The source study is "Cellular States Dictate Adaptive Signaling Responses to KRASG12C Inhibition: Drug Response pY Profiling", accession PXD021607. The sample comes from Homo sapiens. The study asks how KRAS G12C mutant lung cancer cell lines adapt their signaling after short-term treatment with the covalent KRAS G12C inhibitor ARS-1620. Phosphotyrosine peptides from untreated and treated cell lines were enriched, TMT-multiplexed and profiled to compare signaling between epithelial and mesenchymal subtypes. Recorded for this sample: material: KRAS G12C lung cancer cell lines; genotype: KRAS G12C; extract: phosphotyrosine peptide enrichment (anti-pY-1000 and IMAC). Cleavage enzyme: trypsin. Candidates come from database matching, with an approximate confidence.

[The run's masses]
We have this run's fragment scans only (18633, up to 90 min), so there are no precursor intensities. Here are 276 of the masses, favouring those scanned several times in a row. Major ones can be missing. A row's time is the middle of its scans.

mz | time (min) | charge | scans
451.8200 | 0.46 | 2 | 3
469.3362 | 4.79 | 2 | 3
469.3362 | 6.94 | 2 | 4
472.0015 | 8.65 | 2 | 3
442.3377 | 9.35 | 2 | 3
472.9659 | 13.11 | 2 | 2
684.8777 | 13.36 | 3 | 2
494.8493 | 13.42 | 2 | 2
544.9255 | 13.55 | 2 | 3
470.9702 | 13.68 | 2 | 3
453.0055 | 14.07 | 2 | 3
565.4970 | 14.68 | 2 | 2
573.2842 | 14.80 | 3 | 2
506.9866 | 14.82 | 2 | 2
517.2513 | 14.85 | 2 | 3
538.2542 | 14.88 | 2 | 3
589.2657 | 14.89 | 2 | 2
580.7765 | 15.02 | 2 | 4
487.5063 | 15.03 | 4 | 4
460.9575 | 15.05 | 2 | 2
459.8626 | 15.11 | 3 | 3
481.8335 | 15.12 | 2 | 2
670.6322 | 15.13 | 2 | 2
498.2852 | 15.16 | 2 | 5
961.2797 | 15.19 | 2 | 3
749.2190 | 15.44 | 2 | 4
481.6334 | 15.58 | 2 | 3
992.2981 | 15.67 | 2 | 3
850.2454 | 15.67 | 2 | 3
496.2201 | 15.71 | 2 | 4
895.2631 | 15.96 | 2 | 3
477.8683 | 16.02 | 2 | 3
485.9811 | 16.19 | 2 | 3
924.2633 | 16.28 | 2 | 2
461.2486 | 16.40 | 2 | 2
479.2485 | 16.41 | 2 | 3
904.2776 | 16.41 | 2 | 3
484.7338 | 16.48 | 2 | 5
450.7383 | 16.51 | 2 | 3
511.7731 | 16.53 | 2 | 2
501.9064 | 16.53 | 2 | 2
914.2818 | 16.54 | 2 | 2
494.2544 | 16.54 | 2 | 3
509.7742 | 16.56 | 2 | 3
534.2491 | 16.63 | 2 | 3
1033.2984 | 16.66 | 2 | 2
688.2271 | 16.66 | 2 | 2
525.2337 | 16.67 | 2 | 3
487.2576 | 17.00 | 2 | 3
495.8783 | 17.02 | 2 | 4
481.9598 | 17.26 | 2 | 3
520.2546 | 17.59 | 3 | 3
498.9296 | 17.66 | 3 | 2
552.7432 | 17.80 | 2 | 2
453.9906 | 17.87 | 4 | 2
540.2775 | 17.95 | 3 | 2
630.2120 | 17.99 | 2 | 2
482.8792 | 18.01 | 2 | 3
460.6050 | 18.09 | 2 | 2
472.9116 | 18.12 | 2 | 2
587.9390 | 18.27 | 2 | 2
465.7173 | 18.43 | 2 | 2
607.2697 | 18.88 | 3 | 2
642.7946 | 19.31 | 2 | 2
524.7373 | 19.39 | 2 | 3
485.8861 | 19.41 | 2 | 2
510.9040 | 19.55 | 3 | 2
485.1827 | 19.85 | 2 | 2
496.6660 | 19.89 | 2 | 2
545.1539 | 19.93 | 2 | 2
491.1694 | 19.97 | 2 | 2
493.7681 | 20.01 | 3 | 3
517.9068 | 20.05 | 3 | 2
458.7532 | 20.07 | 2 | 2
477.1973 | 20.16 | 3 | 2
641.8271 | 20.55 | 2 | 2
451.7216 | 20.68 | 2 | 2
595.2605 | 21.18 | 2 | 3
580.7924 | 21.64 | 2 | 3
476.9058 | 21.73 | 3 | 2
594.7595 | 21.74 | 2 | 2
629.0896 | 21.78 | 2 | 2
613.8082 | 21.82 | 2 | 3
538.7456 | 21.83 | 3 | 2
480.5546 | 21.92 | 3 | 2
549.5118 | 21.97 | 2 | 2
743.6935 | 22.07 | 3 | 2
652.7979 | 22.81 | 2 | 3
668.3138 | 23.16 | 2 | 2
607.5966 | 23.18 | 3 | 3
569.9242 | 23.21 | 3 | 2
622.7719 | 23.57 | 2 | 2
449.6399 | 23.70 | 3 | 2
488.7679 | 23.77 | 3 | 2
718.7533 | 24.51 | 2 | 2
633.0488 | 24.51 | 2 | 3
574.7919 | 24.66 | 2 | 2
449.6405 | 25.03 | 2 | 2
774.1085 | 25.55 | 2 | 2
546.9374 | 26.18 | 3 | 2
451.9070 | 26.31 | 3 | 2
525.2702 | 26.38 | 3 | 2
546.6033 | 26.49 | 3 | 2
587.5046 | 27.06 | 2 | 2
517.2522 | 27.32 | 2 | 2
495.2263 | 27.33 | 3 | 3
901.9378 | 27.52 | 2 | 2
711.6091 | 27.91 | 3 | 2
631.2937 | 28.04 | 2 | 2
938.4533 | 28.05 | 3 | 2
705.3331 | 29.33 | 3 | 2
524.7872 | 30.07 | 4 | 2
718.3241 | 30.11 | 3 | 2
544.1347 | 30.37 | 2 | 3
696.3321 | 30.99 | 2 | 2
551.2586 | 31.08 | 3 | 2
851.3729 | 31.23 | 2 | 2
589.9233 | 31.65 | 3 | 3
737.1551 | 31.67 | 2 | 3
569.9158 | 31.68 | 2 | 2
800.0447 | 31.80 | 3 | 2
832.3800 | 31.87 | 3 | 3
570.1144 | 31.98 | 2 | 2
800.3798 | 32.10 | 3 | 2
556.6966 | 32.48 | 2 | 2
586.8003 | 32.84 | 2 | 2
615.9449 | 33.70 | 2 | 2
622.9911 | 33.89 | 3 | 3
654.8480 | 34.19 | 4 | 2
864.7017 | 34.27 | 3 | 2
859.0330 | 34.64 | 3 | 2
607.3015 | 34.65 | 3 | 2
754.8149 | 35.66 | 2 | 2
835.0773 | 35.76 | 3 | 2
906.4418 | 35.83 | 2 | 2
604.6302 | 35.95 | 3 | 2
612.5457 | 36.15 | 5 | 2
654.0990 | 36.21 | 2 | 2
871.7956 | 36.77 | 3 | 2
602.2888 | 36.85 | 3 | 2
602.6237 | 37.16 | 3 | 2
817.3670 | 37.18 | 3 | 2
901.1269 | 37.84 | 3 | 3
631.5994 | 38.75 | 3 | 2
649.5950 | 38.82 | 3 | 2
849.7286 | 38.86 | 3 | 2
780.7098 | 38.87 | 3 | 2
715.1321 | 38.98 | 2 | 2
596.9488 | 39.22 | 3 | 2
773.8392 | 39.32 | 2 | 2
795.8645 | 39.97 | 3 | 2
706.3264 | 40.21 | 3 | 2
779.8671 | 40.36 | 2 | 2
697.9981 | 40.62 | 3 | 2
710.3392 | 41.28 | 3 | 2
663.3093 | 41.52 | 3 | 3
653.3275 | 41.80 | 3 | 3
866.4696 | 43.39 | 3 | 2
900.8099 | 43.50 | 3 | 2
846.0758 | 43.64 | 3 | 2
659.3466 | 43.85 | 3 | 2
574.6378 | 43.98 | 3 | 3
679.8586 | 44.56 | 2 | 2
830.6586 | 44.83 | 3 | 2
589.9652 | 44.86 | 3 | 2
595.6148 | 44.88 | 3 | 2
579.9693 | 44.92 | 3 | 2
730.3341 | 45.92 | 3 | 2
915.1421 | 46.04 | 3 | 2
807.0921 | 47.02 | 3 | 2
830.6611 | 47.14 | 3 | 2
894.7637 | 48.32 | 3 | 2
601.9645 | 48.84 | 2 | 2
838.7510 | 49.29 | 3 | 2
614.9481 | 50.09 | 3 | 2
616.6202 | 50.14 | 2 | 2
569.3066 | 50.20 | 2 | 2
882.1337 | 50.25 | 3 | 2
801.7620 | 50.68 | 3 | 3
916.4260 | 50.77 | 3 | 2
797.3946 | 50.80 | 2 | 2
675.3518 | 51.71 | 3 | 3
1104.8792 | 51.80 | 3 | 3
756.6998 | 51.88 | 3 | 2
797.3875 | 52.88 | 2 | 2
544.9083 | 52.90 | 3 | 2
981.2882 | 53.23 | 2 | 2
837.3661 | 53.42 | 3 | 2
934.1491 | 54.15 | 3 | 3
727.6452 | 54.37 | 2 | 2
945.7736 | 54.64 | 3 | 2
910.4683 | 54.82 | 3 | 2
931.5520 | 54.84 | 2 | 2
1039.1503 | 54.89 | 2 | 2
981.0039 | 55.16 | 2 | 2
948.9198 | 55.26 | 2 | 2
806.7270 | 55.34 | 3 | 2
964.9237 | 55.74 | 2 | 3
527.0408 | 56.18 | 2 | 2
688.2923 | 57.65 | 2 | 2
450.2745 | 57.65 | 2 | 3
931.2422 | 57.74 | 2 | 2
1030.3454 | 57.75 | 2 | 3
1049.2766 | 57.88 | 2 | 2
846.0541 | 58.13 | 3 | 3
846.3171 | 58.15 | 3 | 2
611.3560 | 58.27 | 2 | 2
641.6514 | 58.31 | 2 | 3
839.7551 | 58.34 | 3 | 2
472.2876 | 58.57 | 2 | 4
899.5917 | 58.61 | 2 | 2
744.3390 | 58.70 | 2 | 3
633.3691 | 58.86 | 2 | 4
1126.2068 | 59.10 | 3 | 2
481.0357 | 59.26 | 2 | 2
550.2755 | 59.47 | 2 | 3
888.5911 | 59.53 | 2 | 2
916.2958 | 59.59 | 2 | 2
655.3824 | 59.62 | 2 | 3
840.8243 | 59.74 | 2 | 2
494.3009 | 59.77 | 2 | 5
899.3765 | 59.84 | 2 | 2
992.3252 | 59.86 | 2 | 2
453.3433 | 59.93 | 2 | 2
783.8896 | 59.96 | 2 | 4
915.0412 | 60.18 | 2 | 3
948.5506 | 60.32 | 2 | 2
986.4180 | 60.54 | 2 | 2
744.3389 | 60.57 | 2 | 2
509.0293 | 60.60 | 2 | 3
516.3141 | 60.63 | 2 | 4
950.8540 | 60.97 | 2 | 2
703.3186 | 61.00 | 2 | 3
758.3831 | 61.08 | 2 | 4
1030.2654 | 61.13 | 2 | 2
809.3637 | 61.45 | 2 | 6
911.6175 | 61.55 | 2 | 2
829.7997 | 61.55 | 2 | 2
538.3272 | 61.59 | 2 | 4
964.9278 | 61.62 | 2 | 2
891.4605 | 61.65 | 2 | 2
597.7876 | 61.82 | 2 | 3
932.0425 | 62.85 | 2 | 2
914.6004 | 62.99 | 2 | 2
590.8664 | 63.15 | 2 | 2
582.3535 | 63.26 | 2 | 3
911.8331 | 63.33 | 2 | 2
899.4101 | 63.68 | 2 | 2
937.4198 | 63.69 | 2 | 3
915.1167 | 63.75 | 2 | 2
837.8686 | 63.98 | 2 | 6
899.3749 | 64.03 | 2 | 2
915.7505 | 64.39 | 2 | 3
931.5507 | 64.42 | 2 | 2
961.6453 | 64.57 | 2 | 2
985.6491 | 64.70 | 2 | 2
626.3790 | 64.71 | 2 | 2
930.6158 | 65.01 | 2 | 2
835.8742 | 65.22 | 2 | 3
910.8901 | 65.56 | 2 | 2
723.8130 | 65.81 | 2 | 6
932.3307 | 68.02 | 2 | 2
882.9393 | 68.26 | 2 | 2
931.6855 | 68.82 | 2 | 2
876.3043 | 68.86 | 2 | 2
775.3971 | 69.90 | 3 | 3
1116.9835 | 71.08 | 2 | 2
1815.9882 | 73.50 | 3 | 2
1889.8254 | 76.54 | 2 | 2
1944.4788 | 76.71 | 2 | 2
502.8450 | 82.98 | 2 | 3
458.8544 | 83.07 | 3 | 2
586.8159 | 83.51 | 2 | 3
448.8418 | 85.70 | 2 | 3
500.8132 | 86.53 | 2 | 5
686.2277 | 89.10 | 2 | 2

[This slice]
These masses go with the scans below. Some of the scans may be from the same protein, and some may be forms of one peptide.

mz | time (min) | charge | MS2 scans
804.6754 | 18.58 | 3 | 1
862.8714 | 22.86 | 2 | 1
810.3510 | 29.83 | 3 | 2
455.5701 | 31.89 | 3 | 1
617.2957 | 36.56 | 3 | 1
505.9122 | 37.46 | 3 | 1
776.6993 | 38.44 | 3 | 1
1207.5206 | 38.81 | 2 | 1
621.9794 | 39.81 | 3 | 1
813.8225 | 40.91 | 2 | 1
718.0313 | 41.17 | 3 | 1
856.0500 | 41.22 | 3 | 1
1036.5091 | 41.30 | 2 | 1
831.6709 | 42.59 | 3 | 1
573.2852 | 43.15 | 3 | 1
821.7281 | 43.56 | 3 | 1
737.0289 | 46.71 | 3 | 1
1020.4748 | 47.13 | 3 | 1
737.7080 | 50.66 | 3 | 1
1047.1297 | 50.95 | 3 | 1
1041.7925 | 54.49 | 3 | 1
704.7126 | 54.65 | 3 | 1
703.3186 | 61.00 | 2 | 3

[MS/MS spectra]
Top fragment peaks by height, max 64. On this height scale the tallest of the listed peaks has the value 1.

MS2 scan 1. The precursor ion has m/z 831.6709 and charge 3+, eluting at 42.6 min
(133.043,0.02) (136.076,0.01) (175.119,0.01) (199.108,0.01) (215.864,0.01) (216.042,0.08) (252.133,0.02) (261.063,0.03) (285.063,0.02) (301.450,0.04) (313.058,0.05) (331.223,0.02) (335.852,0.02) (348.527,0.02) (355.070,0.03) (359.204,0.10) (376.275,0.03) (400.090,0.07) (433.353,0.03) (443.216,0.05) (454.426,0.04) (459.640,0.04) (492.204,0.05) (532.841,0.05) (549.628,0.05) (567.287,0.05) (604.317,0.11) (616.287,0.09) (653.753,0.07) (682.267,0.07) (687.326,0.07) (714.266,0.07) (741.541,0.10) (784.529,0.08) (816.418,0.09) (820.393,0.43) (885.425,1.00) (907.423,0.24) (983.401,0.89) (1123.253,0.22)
Best candidate: (+229.16)-TASDTDSSY(+79.97)C(+57.02)IPTAGMS(+79.97)PSR
Chance of being right: 0.80
Close rivals: (+229.16)-TASDTDSS(+79.97)YC(+57.02)IPTAGMS(+79.97)PSR - 0.10
The doubt is over which residue is modified.
From: GRB2-associated-binding protein 1 (GAB1, Q13480)
Explained peaks under the best match:
133.043 → Imm-C(cam)
136.076 → Imm-Y
175.119 → y1
199.108 → internal PT
216.042 → Imm-Y(ph)
331.223 → b1
359.204 → y3
443.216 → y9-H3PO4^2
492.204 → y9^2
604.317 → b4
616.287 → y6-H3PO4
687.326 → y7-H3PO4
714.266 → y6
820.393 → b6
885.425 → y9-H3PO4
907.423 → b7
983.401 → y9

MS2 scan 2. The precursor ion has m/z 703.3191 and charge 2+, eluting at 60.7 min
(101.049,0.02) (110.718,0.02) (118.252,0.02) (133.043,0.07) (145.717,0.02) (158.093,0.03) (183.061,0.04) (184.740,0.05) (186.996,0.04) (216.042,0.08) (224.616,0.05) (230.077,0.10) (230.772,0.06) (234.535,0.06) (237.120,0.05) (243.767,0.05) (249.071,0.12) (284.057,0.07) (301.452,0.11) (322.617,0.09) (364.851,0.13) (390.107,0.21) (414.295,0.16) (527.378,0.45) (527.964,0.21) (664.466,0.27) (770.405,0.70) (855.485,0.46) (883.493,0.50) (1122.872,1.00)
Best candidate: (+229.16)-ALLY(+79.97)LC(+57.02)GGDD
Chance of being right: 0.99
Close rivals: none found
From: Annexin A2 (ANXA2, P07355) (or a close relative)
Explained peaks:
133.043 → Imm-C(cam)
216.042 → Imm-Y(ph)
230.077 → internal GGD
249.071 → y2
390.107 → internal C(+57.02)GGD
414.295 → b2
527.378 → b3
770.405 → b4
883.493 → b5

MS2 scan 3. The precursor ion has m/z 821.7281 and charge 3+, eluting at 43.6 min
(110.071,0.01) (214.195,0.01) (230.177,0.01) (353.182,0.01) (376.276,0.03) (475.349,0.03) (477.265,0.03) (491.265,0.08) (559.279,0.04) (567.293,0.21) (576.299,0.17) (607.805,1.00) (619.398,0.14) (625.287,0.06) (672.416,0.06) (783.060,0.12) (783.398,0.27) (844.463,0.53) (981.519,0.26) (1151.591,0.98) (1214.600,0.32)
Best candidate: (+229.16)-LSLEGDHST(+79.97)PPSAY(+79.97)GSVK(+229.16)
Chance of being right: 0.65
Close rivals: (+229.16)-LSLEGDHS(+79.97)TPPSAY(+79.97)GSVK(+229.16) - 0.25
The doubt is over which residue is modified.
From: Annexin A2 (ANXA2, P07355) (or a close relative)
Explained peaks under the best match:
110.071 → Imm-H
353.182 → internal PPSA
376.276 → y1
475.349 → y2
491.265 → b7^2
559.279 → y8^2
576.299 → b9-H3PO4^2
607.805 → y9^2
619.398 → y4
625.287 → b9^2
672.416 → b4
844.463 → b6
981.519 → b7
1151.591 → b9-H3PO4
1214.600 → y9

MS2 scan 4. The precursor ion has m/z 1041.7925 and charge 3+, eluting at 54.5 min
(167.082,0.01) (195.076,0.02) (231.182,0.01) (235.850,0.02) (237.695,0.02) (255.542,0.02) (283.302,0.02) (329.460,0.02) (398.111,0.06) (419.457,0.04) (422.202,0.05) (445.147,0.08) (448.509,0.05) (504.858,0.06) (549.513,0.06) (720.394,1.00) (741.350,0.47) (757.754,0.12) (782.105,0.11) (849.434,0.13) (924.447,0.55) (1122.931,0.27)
Best candidate: (+229.16)-MQAYSNPGY(+79.97)SSFPS(+79.97)PTGLEPSC(+57.02)K(+229.16)
Chance of being right: 0.35
Close rivals: (+229.16)-MQAYSNPGY(+79.97)SSFPSPT(+79.97)GLEPSC(+57.02)K(+229.16) - 0.10
The doubt is over which residue is modified.
From: E3 ubiquitin-protein ligase rififylin (RFFL, Q8WZ73), if the peptide is right
Explained peaks under the best match:
398.111 → internal PGY(+79.97)
720.394 → y4
741.350 → y11^2
849.434 → y5
924.447 → b6

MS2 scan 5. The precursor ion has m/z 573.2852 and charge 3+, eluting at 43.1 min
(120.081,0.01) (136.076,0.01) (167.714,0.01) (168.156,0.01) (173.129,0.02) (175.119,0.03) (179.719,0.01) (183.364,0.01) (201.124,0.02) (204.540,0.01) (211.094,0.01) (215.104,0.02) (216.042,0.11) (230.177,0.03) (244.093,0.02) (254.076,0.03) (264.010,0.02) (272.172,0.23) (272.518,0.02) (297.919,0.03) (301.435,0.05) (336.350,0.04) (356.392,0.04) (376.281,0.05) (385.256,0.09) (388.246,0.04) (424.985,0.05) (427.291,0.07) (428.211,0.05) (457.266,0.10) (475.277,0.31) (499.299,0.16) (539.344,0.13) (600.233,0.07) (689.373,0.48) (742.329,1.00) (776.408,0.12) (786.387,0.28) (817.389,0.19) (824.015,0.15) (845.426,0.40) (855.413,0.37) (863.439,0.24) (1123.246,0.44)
Best candidate: (+229.16)-SASVDSSLY(+79.97)NLPR
Chance of being right: 0.99
Close rivals: none found
From: GRB2-associated-binding protein 1 (GAB1, Q13480)
Explained peaks:
136.076 → Imm-Y
173.129 → internal SL-CO
175.119 → y1
201.124 → internal SL
215.104 → internal VD
216.042 → Imm-Y(ph)
272.172 → y2
385.256 → y3
428.211 → y6^2
457.266 → b3-H2O
475.277 → b3
499.299 → y4
689.373 → b5
742.329 → y5
776.408 → b6
845.426 → b7-H2O
855.413 → y6
863.439 → b7

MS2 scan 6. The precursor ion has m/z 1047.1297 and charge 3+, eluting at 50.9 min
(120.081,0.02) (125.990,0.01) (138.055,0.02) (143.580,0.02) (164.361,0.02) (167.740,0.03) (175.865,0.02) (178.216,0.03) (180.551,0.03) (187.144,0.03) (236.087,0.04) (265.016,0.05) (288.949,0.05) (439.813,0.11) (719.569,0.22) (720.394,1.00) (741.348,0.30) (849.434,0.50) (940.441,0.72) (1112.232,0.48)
Best candidate: (+229.16)-M(+15.99)QAYSNPGY(+79.97)SSFPS(+79.97)PTGLEPSC(+57.02)K(+229.16)
Chance of being right: 0.35
Close rivals: (+229.16)-M(+15.99)QAYSNPGY(+79.97)SSFPSPT(+79.97)GLEPSC(+57.02)K(+229.16) - 0.10; (+229.16)-M(+15.99)QAYSNPGYS(+79.97)SFPS(+79.97)PTGLEPSC(+57.02)K(+229.16) - 0.05
The doubt is over which residue is modified.
From: E3 ubiquitin-protein ligase rififylin (RFFL, Q8WZ73), if the peptide is right
Explained peaks under the best match:
120.081 → Imm-F
720.394 → y4
741.348 → y11^2
849.434 → y5
940.441 → b6

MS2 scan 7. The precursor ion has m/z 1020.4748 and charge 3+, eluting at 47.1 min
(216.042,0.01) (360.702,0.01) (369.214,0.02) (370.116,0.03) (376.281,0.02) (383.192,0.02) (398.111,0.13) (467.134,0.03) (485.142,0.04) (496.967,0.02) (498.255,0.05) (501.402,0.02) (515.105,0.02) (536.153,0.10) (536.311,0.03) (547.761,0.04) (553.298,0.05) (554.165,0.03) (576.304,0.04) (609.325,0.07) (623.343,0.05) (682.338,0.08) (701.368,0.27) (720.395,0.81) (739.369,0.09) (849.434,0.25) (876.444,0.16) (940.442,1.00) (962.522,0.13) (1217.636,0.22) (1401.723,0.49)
Best candidate: (+229.16)-M(+15.99)QAYSNPGY(+79.97)SSFPSPTGLEPSC(+57.02)K(+229.16)
Chance of being right: 0.55
Close rivals: (+229.16)-M(+15.99)QAYSNPGYS(+79.97)SFPSPTGLEPSC(+57.02)K(+229.16) - 0.25; (+229.16)-M(+15.99)QAYSNPGYSS(+79.97)FPSPTGLEPSC(+57.02)K(+229.16) - 0.15
The doubt is over which residue is modified.
From: E3 ubiquitin-protein ligase rififylin (RFFL, Q8WZ73)
Explained peaks under the best match:
216.042 → Imm-Y(ph)
360.702 → y4^2
369.214 → internal PTGL
376.281 → y1
383.192 → internal PSPT
398.111 → internal PGY(+79.97)
485.142 → internal PGY(+79.97)S
498.255 → internal PTGLE
536.311 → y2
553.298 → internal PSPTGL
576.304 → b3
609.325 → y9^2
623.343 → y3
701.368 → y11^2
720.395 → y4
739.369 → b4
849.434 → y5
876.444 → b6-CH4SO
940.442 → b6
962.522 → y6
1217.636 → y9
1401.723 → y11

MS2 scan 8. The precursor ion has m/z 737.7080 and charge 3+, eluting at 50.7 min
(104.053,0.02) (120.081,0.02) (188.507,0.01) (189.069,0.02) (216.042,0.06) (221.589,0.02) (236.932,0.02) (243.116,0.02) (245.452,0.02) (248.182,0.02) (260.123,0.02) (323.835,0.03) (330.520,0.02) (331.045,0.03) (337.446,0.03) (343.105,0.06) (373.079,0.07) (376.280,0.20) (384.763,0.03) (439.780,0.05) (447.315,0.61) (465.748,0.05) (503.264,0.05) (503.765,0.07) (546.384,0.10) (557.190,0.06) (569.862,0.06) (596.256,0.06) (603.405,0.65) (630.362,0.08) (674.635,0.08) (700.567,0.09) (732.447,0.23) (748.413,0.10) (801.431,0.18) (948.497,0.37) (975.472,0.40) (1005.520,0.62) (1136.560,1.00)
Best candidate: (+229.16)-ELGQGSFGMVY(+79.97)EGVAK(+229.16) as its M+1 isotope
Chance of being right: 0.99
Close rivals: none found
From: Insulin-like growth factor 1 receptor (IGF1R, P08069)
Explained peaks:
104.053 → Imm-M
120.081 → Imm-F
189.069 → internal GM
216.042 → Imm-Y(ph)
343.105 → internal VY(+79.97)
373.079 → internal Y(+79.97)E
376.280 → y1
447.315 → y2
546.384 → y3
603.405 → y4
732.447 → y5
801.431 → b6
948.497 → b7
975.472 → y6
1005.520 → b8
1136.560 → b9

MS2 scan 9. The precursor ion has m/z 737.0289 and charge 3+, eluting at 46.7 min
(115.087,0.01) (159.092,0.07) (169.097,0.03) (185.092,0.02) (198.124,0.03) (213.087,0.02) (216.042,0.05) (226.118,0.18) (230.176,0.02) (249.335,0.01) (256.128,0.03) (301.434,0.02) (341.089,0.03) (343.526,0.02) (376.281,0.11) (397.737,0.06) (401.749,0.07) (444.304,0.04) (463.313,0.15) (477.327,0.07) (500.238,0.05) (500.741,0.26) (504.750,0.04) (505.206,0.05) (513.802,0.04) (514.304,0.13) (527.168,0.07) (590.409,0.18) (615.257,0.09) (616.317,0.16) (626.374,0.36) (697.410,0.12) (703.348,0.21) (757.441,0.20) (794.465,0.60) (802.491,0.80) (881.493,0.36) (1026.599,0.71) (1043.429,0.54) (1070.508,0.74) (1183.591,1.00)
Best candidate: (+229.16)-AAEDSPY(+79.97)WVSPAYSK(+229.16)
Chance of being right: 0.99
Close rivals: none found
From: WD repeat-containing protein 70 (WDR70, Q9NW82)
Explained peaks:
159.092 → Imm-W
216.042 → Imm-Y(ph)
256.128 → internal SPA
376.281 → y1
397.737 → y5^2
463.313 → y2
527.168 → internal PY(+79.97)W
616.317 → b4
626.374 → y3
697.410 → y4
703.348 → b5
794.465 → y5
881.493 → y6
1043.429 → b7

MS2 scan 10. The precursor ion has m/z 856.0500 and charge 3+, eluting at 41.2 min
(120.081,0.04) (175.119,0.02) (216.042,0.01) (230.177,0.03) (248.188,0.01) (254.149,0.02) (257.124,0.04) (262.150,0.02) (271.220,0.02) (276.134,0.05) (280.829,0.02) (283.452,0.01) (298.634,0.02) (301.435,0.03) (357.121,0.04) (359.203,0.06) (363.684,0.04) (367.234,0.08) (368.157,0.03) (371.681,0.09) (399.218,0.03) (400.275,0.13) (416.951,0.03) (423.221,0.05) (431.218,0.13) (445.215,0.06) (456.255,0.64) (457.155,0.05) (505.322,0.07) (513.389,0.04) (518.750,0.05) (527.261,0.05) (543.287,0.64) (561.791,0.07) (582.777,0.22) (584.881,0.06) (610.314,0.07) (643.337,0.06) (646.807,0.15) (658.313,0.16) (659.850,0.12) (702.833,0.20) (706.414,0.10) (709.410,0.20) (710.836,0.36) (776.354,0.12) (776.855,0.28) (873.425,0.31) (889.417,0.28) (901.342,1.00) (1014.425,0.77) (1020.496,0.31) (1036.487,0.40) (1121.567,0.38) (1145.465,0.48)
Best candidate: (+229.16)-HGM(+15.99)NGFFQQQMIY(+79.97)DSPPSR as its M+1 isotope
Chance of being right: 0.99
Close rivals: none found
From: GRB2-associated-binding protein 1 (GAB1, Q13480)
Explained peaks:
120.081 → Imm-F
175.119 → y1
216.042 → Imm-Y(ph)
257.124 → internal QQ
262.150 → y2
276.134 → internal FQ
357.121 → internal IY(+79.97)
359.203 → y3
367.234 → b1
371.681 → b5^2
445.215 → b6^2
456.255 → y4
518.750 → b7^2
543.287 → y5
582.777 → b8^2
646.807 → b9^2
658.313 → y6
710.836 → b10^2
776.354 → b11^2
776.855 → b11^2 isotope
889.417 → b6
901.342 → y7
1014.425 → y8
1036.487 → b7
1145.465 → y9

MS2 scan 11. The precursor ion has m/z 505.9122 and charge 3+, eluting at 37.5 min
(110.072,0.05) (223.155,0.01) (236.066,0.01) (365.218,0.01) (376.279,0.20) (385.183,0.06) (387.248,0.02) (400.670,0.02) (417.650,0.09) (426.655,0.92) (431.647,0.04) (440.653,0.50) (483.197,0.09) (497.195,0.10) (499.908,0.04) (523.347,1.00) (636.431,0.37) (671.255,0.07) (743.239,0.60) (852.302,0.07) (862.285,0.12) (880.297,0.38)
Best candidate: (+42.01)-ARDY(+79.97)DHLFK(+229.16)
Chance of being right: 0.99
Close rivals: none found
From: Ras-related protein Rab-35 (RAB35, Q15286)
Explained peaks:
110.072 → Imm-H
376.279 → y1
385.183 → b3
387.248 → y4^2
431.647 → b6-H2O^2
440.653 → b6^2
497.195 → b7^2
499.908 → precursor-H2O^3
523.347 → y2
636.431 → y3
743.239 → b5
852.302 → a6
862.285 → b6-H2O
880.297 → b6

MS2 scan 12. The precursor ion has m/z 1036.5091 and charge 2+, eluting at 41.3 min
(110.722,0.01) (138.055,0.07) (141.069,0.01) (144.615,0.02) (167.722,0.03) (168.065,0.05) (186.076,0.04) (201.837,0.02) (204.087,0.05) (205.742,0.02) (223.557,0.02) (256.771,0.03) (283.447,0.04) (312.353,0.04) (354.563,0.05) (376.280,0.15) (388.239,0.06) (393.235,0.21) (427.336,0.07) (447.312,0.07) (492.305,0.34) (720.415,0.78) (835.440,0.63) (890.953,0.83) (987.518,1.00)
Best candidate: (+229.16)-YVLDDQY(+79.97)TSSSGAK(+229.16)
Chance of being right: 0.50
Close rivals: (+229.16)-YVLDDQYTSS(+79.97)SGAK(+229.16) - 0.10; (+229.16)-YVLDDQYTS(+79.97)SSGAK(+229.16) - 0.10; (+229.16)-YVLDDQYTSSS(+79.97)GAK(+229.16) - 0.10
The doubt is over which residue is modified.
From: Tyrosine-protein kinase Tec (TEC, P42680), if the peptide is right
Explained peaks under the best match:
376.280 → y1
393.235 → b1
447.312 → y2
492.305 → b2
720.415 → b4
835.440 → b5
987.518 → precursor-H3PO4^2

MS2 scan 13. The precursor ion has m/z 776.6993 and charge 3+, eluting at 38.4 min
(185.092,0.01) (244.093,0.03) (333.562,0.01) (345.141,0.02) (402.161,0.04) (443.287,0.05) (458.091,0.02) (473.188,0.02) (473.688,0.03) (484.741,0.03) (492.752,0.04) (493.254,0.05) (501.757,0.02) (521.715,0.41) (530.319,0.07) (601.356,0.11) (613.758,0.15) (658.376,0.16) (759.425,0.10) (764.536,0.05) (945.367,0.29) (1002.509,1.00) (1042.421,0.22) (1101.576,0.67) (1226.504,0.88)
Best candidate: (+229.16)-NVSAGTQDVPSPPSDY(+79.97)VER as its M+1 isotope
Chance of being right: 0.98
Close rivals: none found
From: Occludin (OCLN, Q16625)
Explained peaks:
185.092 → internal PS
244.093 → internal QD
345.141 → internal TQD
402.161 → internal GTQD
443.287 → b2
473.188 → y7^2
473.688 → y7^2 isotope
521.715 → y8^2
530.319 → b3
601.356 → b4
613.758 → y10^2
658.376 → b5
759.425 → b6
945.367 → y7
1002.509 → b8
1042.421 → y8
1101.576 → b9
1226.504 → y10

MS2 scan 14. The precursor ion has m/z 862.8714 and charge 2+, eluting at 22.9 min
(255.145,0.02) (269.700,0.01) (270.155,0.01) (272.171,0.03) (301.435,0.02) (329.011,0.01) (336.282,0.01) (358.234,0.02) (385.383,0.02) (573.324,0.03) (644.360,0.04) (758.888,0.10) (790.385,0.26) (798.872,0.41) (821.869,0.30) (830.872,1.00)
Best candidate: (+229.16)-GASQAGM(+15.99)TGY(+79.97)GM(+15.99)PR
Chance of being right: 0.70
Close rivals: (+229.16)-GASQAGM(+15.99)T(+79.97)GYGM(+15.99)PR - 0.20
The doubt is over which residue is modified.
From: Transgelin-2 (TAGLN2, P37802) (or a close relative)
Explained peaks under the best match:
255.145 → y2-NH3
272.171 → y2
358.234 → b2
573.324 → b4
644.360 → b5
830.872 → precursor-CH4SO^2

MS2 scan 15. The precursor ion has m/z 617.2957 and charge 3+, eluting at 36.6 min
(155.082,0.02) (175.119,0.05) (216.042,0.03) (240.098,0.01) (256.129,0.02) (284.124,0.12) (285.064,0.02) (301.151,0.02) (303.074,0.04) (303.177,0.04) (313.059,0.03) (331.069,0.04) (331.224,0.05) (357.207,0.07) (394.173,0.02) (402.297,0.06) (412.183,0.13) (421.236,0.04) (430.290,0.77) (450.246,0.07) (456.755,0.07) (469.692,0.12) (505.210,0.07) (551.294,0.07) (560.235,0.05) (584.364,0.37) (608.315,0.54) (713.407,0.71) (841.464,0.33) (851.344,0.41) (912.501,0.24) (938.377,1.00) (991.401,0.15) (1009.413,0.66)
Best candidate: (+229.16)-TVPGEQASY(+79.97)GTFQR
Chance of being right: 0.99
Close rivals: none found
From: Ubiquitin carboxyl-terminal hydrolase 43 (USP43, Q70EL4)
Explained peaks:
155.082 → internal PG
175.119 → y1
216.042 → Imm-Y(ph)
284.124 → internal PGE
303.074 → internal SY(+79.97)-CO
303.177 → y2
313.059 → internal SY(+79.97)-H2O
331.069 → internal SY(+79.97)
412.183 → internal PGEQ
430.290 → b2
450.246 → y3
469.692 → y7^2
505.210 → y8^2
551.294 → y4
560.235 → y9-H2O^2
584.364 → b4
608.315 → y5
713.407 → b5
841.464 → b6
851.344 → y6
912.501 → b7
938.377 → y7
991.401 → y8-H2O
1009.413 → y8

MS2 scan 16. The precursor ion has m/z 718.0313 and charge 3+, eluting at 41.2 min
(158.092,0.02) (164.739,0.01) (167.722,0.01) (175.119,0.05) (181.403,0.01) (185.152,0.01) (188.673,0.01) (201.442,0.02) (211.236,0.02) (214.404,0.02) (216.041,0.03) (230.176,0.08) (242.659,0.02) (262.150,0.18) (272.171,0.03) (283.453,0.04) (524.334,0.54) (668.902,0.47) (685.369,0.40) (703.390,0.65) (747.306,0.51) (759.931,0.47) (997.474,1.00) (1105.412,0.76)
Best candidate: (+229.16)-VFK(+229.16)VDNEDIY(+79.97)ESR
Chance of being right: 0.90
Close rivals: none found
From: Tyrosine-protein kinase FRK (FRK, P42685)
Explained peaks:
158.092 → y1-NH3
175.119 → y1
216.041 → Imm-Y(ph)
262.150 → y2
524.334 → b5^2
685.369 → precursor-H3PO4^3
703.390 → b8^2
747.306 → y5
759.931 → b9^2
1105.412 → y8

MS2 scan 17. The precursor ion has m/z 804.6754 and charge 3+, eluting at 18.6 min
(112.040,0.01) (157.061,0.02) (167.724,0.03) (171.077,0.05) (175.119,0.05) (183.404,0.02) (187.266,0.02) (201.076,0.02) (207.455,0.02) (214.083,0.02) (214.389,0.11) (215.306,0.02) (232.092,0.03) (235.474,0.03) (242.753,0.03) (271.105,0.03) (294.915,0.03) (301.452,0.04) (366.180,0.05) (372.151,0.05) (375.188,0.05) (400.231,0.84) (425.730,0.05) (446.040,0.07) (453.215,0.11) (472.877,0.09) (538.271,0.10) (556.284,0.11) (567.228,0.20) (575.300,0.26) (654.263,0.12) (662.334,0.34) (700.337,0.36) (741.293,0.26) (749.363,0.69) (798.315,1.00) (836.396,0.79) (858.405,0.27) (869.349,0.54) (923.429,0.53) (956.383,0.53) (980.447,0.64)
Best candidate: (+229.16)-SSGNSSSSGSGSGSTSAGSSS(+79.97)PGAR
Chance of being right: 0.95
Close rivals: none found
From: Aspartyl/asparaginyl beta-hydroxylase (ASPH, Q12797)
Explained peaks:
175.119 → y1
214.083 → internal SSG-H2O
232.092 → internal SSG
400.231 → y4
556.284 → y6-H3PO4
567.228 → y5
575.300 → b4
654.263 → y6
662.334 → b5
700.337 → y8-H3PO4
741.293 → y7
749.363 → b6
798.315 → y8
836.396 → b7
858.405 → y10-H3PO4
869.349 → y9
923.429 → b8
956.383 → y10
980.447 → b9

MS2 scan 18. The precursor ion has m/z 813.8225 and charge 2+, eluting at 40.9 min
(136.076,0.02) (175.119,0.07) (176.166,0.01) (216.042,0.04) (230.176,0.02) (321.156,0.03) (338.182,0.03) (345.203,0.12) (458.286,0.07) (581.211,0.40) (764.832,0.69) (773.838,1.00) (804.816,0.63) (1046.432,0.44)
Best candidate: (+229.16)-DIY(+79.97)ETDY(+79.97)YR
Chance of being right: 0.95
Close rivals: none found
From: Insulin-like growth factor 1 receptor (IGF1R, P08069) (or a close relative)
Explained peaks:
136.076 → Imm-Y
175.119 → y1
216.042 → Imm-Y(ph)
321.156 → y2-NH3
338.182 → y2
345.203 → b1
458.286 → b2
581.211 → y3
764.832 → precursor-H3PO4^2
804.816 → precursor-H2O^2
1046.432 → b6

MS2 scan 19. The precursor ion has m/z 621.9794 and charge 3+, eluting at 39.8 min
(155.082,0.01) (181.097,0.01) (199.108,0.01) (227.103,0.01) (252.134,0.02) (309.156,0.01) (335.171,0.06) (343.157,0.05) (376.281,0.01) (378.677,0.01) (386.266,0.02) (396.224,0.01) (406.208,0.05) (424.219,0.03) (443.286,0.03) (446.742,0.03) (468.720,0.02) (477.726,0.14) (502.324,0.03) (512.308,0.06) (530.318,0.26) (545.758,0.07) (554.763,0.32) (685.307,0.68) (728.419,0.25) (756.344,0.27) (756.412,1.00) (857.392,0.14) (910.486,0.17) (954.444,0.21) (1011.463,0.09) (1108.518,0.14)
Best candidate: (+229.16)-GVGSPEPGPTAPY(+79.97)LGR
Chance of being right: 0.99
Close rivals: none found
From: Palmitoyltransferase ZDHHC5 (ZDHHC5, Q9C0B5)
Explained peaks:
155.082 → internal PG
181.097 → internal PT-H2O
199.108 → internal PT
227.103 → internal PE
252.134 → internal PGP
343.157 → y5^2
378.677 → y6^2
424.219 → internal PGPTA
443.286 → b3
468.720 → y8-H2O^2
477.726 → y8^2
512.308 → b4-H2O
530.318 → b4
545.758 → y10-H2O^2
554.763 → y10^2
685.307 → y5
728.419 → a6
756.344 → y6
756.412 → b6
857.392 → y7
910.486 → b8
954.444 → y8
1011.463 → y9
1108.518 → y10

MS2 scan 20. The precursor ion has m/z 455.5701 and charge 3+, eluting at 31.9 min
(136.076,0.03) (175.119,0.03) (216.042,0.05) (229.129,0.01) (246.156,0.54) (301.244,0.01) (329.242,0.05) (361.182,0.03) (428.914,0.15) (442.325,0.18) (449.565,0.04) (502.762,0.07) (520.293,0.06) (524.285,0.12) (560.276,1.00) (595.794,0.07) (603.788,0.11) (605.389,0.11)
Best candidate: (+229.16)-VLYY(+79.97)RDAR
Chance of being right: 0.80
Close rivals: (+229.16)-VLY(+79.97)YRDAR - 0.20
The doubt is over which residue is modified.
From: Proteasome subunit beta type-4 (PSMB4, P28070)
Explained peaks under the best match:
136.076 → Imm-Y
175.119 → y1
216.042 → Imm-Y(ph)
229.129 → y2-NH3
246.156 → y2
301.244 → a1
329.242 → b1
361.182 → y3
442.325 → b2
449.565 → precursor-H2O^3
502.762 → b5^2
560.276 → b6^2
595.794 → b7^2
605.389 → b3

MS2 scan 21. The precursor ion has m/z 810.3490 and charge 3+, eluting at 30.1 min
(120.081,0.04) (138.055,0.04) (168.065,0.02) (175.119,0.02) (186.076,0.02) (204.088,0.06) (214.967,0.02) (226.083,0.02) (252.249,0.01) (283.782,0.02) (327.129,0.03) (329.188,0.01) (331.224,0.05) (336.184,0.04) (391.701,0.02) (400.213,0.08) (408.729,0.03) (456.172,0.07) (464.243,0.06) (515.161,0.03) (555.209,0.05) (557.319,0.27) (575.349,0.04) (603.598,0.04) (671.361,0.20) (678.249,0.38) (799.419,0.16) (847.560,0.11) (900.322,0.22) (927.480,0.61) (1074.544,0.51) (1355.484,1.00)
Best candidate: (+229.16)-TPENQQFPDNESEEY(+79.97)HR
Chance of being right: 0.99
Close rivals: none found
From: POTE ankyrin domain family member E (POTEE, Q6S8J3) (or a close relative)
Explained peaks:
120.081 → Imm-F
175.119 → y1
327.129 → internal PDN
331.224 → b1
456.172 → internal PDNE
555.209 → y3
557.319 → b3
671.361 → b4
678.249 → y10^2
799.419 → b5
900.322 → y6
927.480 → b6
1074.544 → b7
1355.484 → y10

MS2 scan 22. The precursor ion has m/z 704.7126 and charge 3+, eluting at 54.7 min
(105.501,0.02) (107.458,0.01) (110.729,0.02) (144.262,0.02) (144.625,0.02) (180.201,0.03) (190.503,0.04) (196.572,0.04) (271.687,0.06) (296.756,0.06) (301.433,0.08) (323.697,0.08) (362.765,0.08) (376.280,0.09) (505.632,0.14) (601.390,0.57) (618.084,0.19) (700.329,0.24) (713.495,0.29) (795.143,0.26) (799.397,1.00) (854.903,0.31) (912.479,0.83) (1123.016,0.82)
Best candidate: (+229.16)-NIY(+79.97)VLQELDNPGAK(+229.16)
Chance of being right: 0.90
Close rivals: none found
From: X-ray repair cross-complementing protein 6 (XRCC6, P12956)
Explained peaks:
376.280 → y1
601.390 → y4
700.329 → b3
799.397 → b4
912.479 → b5

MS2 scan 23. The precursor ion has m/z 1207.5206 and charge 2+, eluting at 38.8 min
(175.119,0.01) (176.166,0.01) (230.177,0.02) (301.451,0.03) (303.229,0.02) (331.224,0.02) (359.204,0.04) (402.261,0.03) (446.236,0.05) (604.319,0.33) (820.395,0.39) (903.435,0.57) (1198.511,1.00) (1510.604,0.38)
Best candidate: (+229.16)-TASDTDSSY(+79.97)C(+57.02)IPTAGMSPSR as its M+1 isotope
Chance of being right: 0.70
Close rivals: (+229.16)-TASDTDSS(+79.97)YC(+57.02)IPTAGMSPSR as its M+1 isotope - 0.10; (+229.16)-TASDTDS(+79.97)SYC(+57.02)IPTAGMSPSR as its M+1 isotope - 0.05
The doubt is over which residue is modified.
From: GRB2-associated-binding protein 1 (GAB1, Q13480)
Explained peaks under the best match:
175.119 → y1
331.224 → b1
359.204 → y3
402.261 → b2
446.236 → y4
604.319 → b4
820.395 → b6
903.435 → y9
1198.511 → precursor-NH3^2
1510.604 → b11

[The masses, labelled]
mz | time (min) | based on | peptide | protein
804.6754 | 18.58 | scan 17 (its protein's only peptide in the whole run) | (+229.16)-SSGNSSSSGSGSGSTSAGSSS(+79.97)PGAR | ASPH (rests on one peptide)
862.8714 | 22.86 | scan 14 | (+229.16)-GASQAGM(+15.99)TGY(+79.97)GM(+15.99)PR (site uncertain) | TAGLN2 (or a close relative)
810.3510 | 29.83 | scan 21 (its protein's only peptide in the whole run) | (+229.16)-TPENQQFPDNESEEY(+79.97)HR | POTEE (or a close relative) (rests on one peptide)
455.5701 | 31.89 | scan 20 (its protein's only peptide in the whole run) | (+229.16)-VLYY(+79.97)RDAR (site uncertain) | PSMB4 (rests on one peptide)
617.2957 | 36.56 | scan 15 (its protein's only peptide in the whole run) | (+229.16)-TVPGEQASY(+79.97)GTFQR | USP43 (rests on one peptide)
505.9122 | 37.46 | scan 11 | (+42.01)-ARDY(+79.97)DHLFK(+229.16) | RAB35
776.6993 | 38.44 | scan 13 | (+229.16)-NVSAGTQDVPSPPSDY(+79.97)VER as its M+1 isotope | OCLN
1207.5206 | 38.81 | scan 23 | (+229.16)-TASDTDSSY(+79.97)C(+57.02)IPTAGMSPSR as its M+1 isotope (site uncertain) | GAB1
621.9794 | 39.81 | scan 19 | (+229.16)-GVGSPEPGPTAPY(+79.97)LGR | ZDHHC5
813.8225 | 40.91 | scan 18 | (+229.16)-DIY(+79.97)ETDY(+79.97)YR | IGF1R (or a close relative)
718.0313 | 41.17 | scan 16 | (+229.16)-VFK(+229.16)VDNEDIY(+79.97)ESR | FRK
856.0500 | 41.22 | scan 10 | (+229.16)-HGM(+15.99)NGFFQQQMIY(+79.97)DSPPSR as its M+1 isotope | GAB1
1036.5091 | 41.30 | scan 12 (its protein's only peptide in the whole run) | (+229.16)-YVLDDQY(+79.97)TSSSGAK(+229.16) (uncertain) | TEC, if the peptide is right (rests on one peptide)
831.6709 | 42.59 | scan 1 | (+229.16)-TASDTDSSY(+79.97)C(+57.02)IPTAGMS(+79.97)PSR (site uncertain) | GAB1
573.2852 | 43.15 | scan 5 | (+229.16)-SASVDSSLY(+79.97)NLPR | GAB1
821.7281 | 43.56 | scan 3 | (+229.16)-LSLEGDHST(+79.97)PPSAY(+79.97)GSVK(+229.16) (site uncertain) | ANXA2 (or a close relative)
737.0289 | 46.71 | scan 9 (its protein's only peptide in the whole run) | (+229.16)-AAEDSPY(+79.97)WVSPAYSK(+229.16) | WDR70 (rests on one peptide)
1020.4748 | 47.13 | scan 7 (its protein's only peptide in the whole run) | (+229.16)-M(+15.99)QAYSNPGY(+79.97)SSFPSPTGLEPSC(+57.02)K(+229.16) (site uncertain) | RFFL (rests on one peptide)
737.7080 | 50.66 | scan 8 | (+229.16)-ELGQGSFGMVY(+79.97)EGVAK(+229.16) as its M+1 isotope | IGF1R
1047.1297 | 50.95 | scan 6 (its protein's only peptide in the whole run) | (+229.16)-M(+15.99)QAYSNPGY(+79.97)SSFPS(+79.97)PTGLEPSC(+57.02)K(+229.16) (only a guess) | RFFL, if the peptide is right (rests on one peptide)
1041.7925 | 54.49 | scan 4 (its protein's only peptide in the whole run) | (+229.16)-MQAYSNPGY(+79.97)SSFPS(+79.97)PTGLEPSC(+57.02)K(+229.16) (only a guess) | RFFL, if the peptide is right (rests on one peptide)
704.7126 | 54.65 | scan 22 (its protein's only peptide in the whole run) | (+229.16)-NIY(+79.97)VLQELDNPGAK(+229.16) | XRCC6 (rests on one peptide)
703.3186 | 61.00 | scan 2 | (+229.16)-ALLY(+79.97)LC(+57.02)GGDD | ANXA2 (or a close relative)

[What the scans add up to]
- Scans 1, 5, 10 and 23: 3 peptides of GRB2-associated-binding protein 1 (GAB1, Q13480). These scans cover residues 230-248, 251-263 and 365-384 of its 694 residues.
- Scans 2 and 3: 2 peptides of Annexin A2 (ANXA2, P07355). These scans cover residues 11-28 and 330-339 of its 339 residues. Each could also come from a close relative.
- Scans 8 and 18: 2 peptides of Insulin-like growth factor 1 receptor (IGF1R, P08069). These scans cover residues 1004-1019 and 1159-1167 of its 1367 residues. 1 of the peptides could also come from a close relative.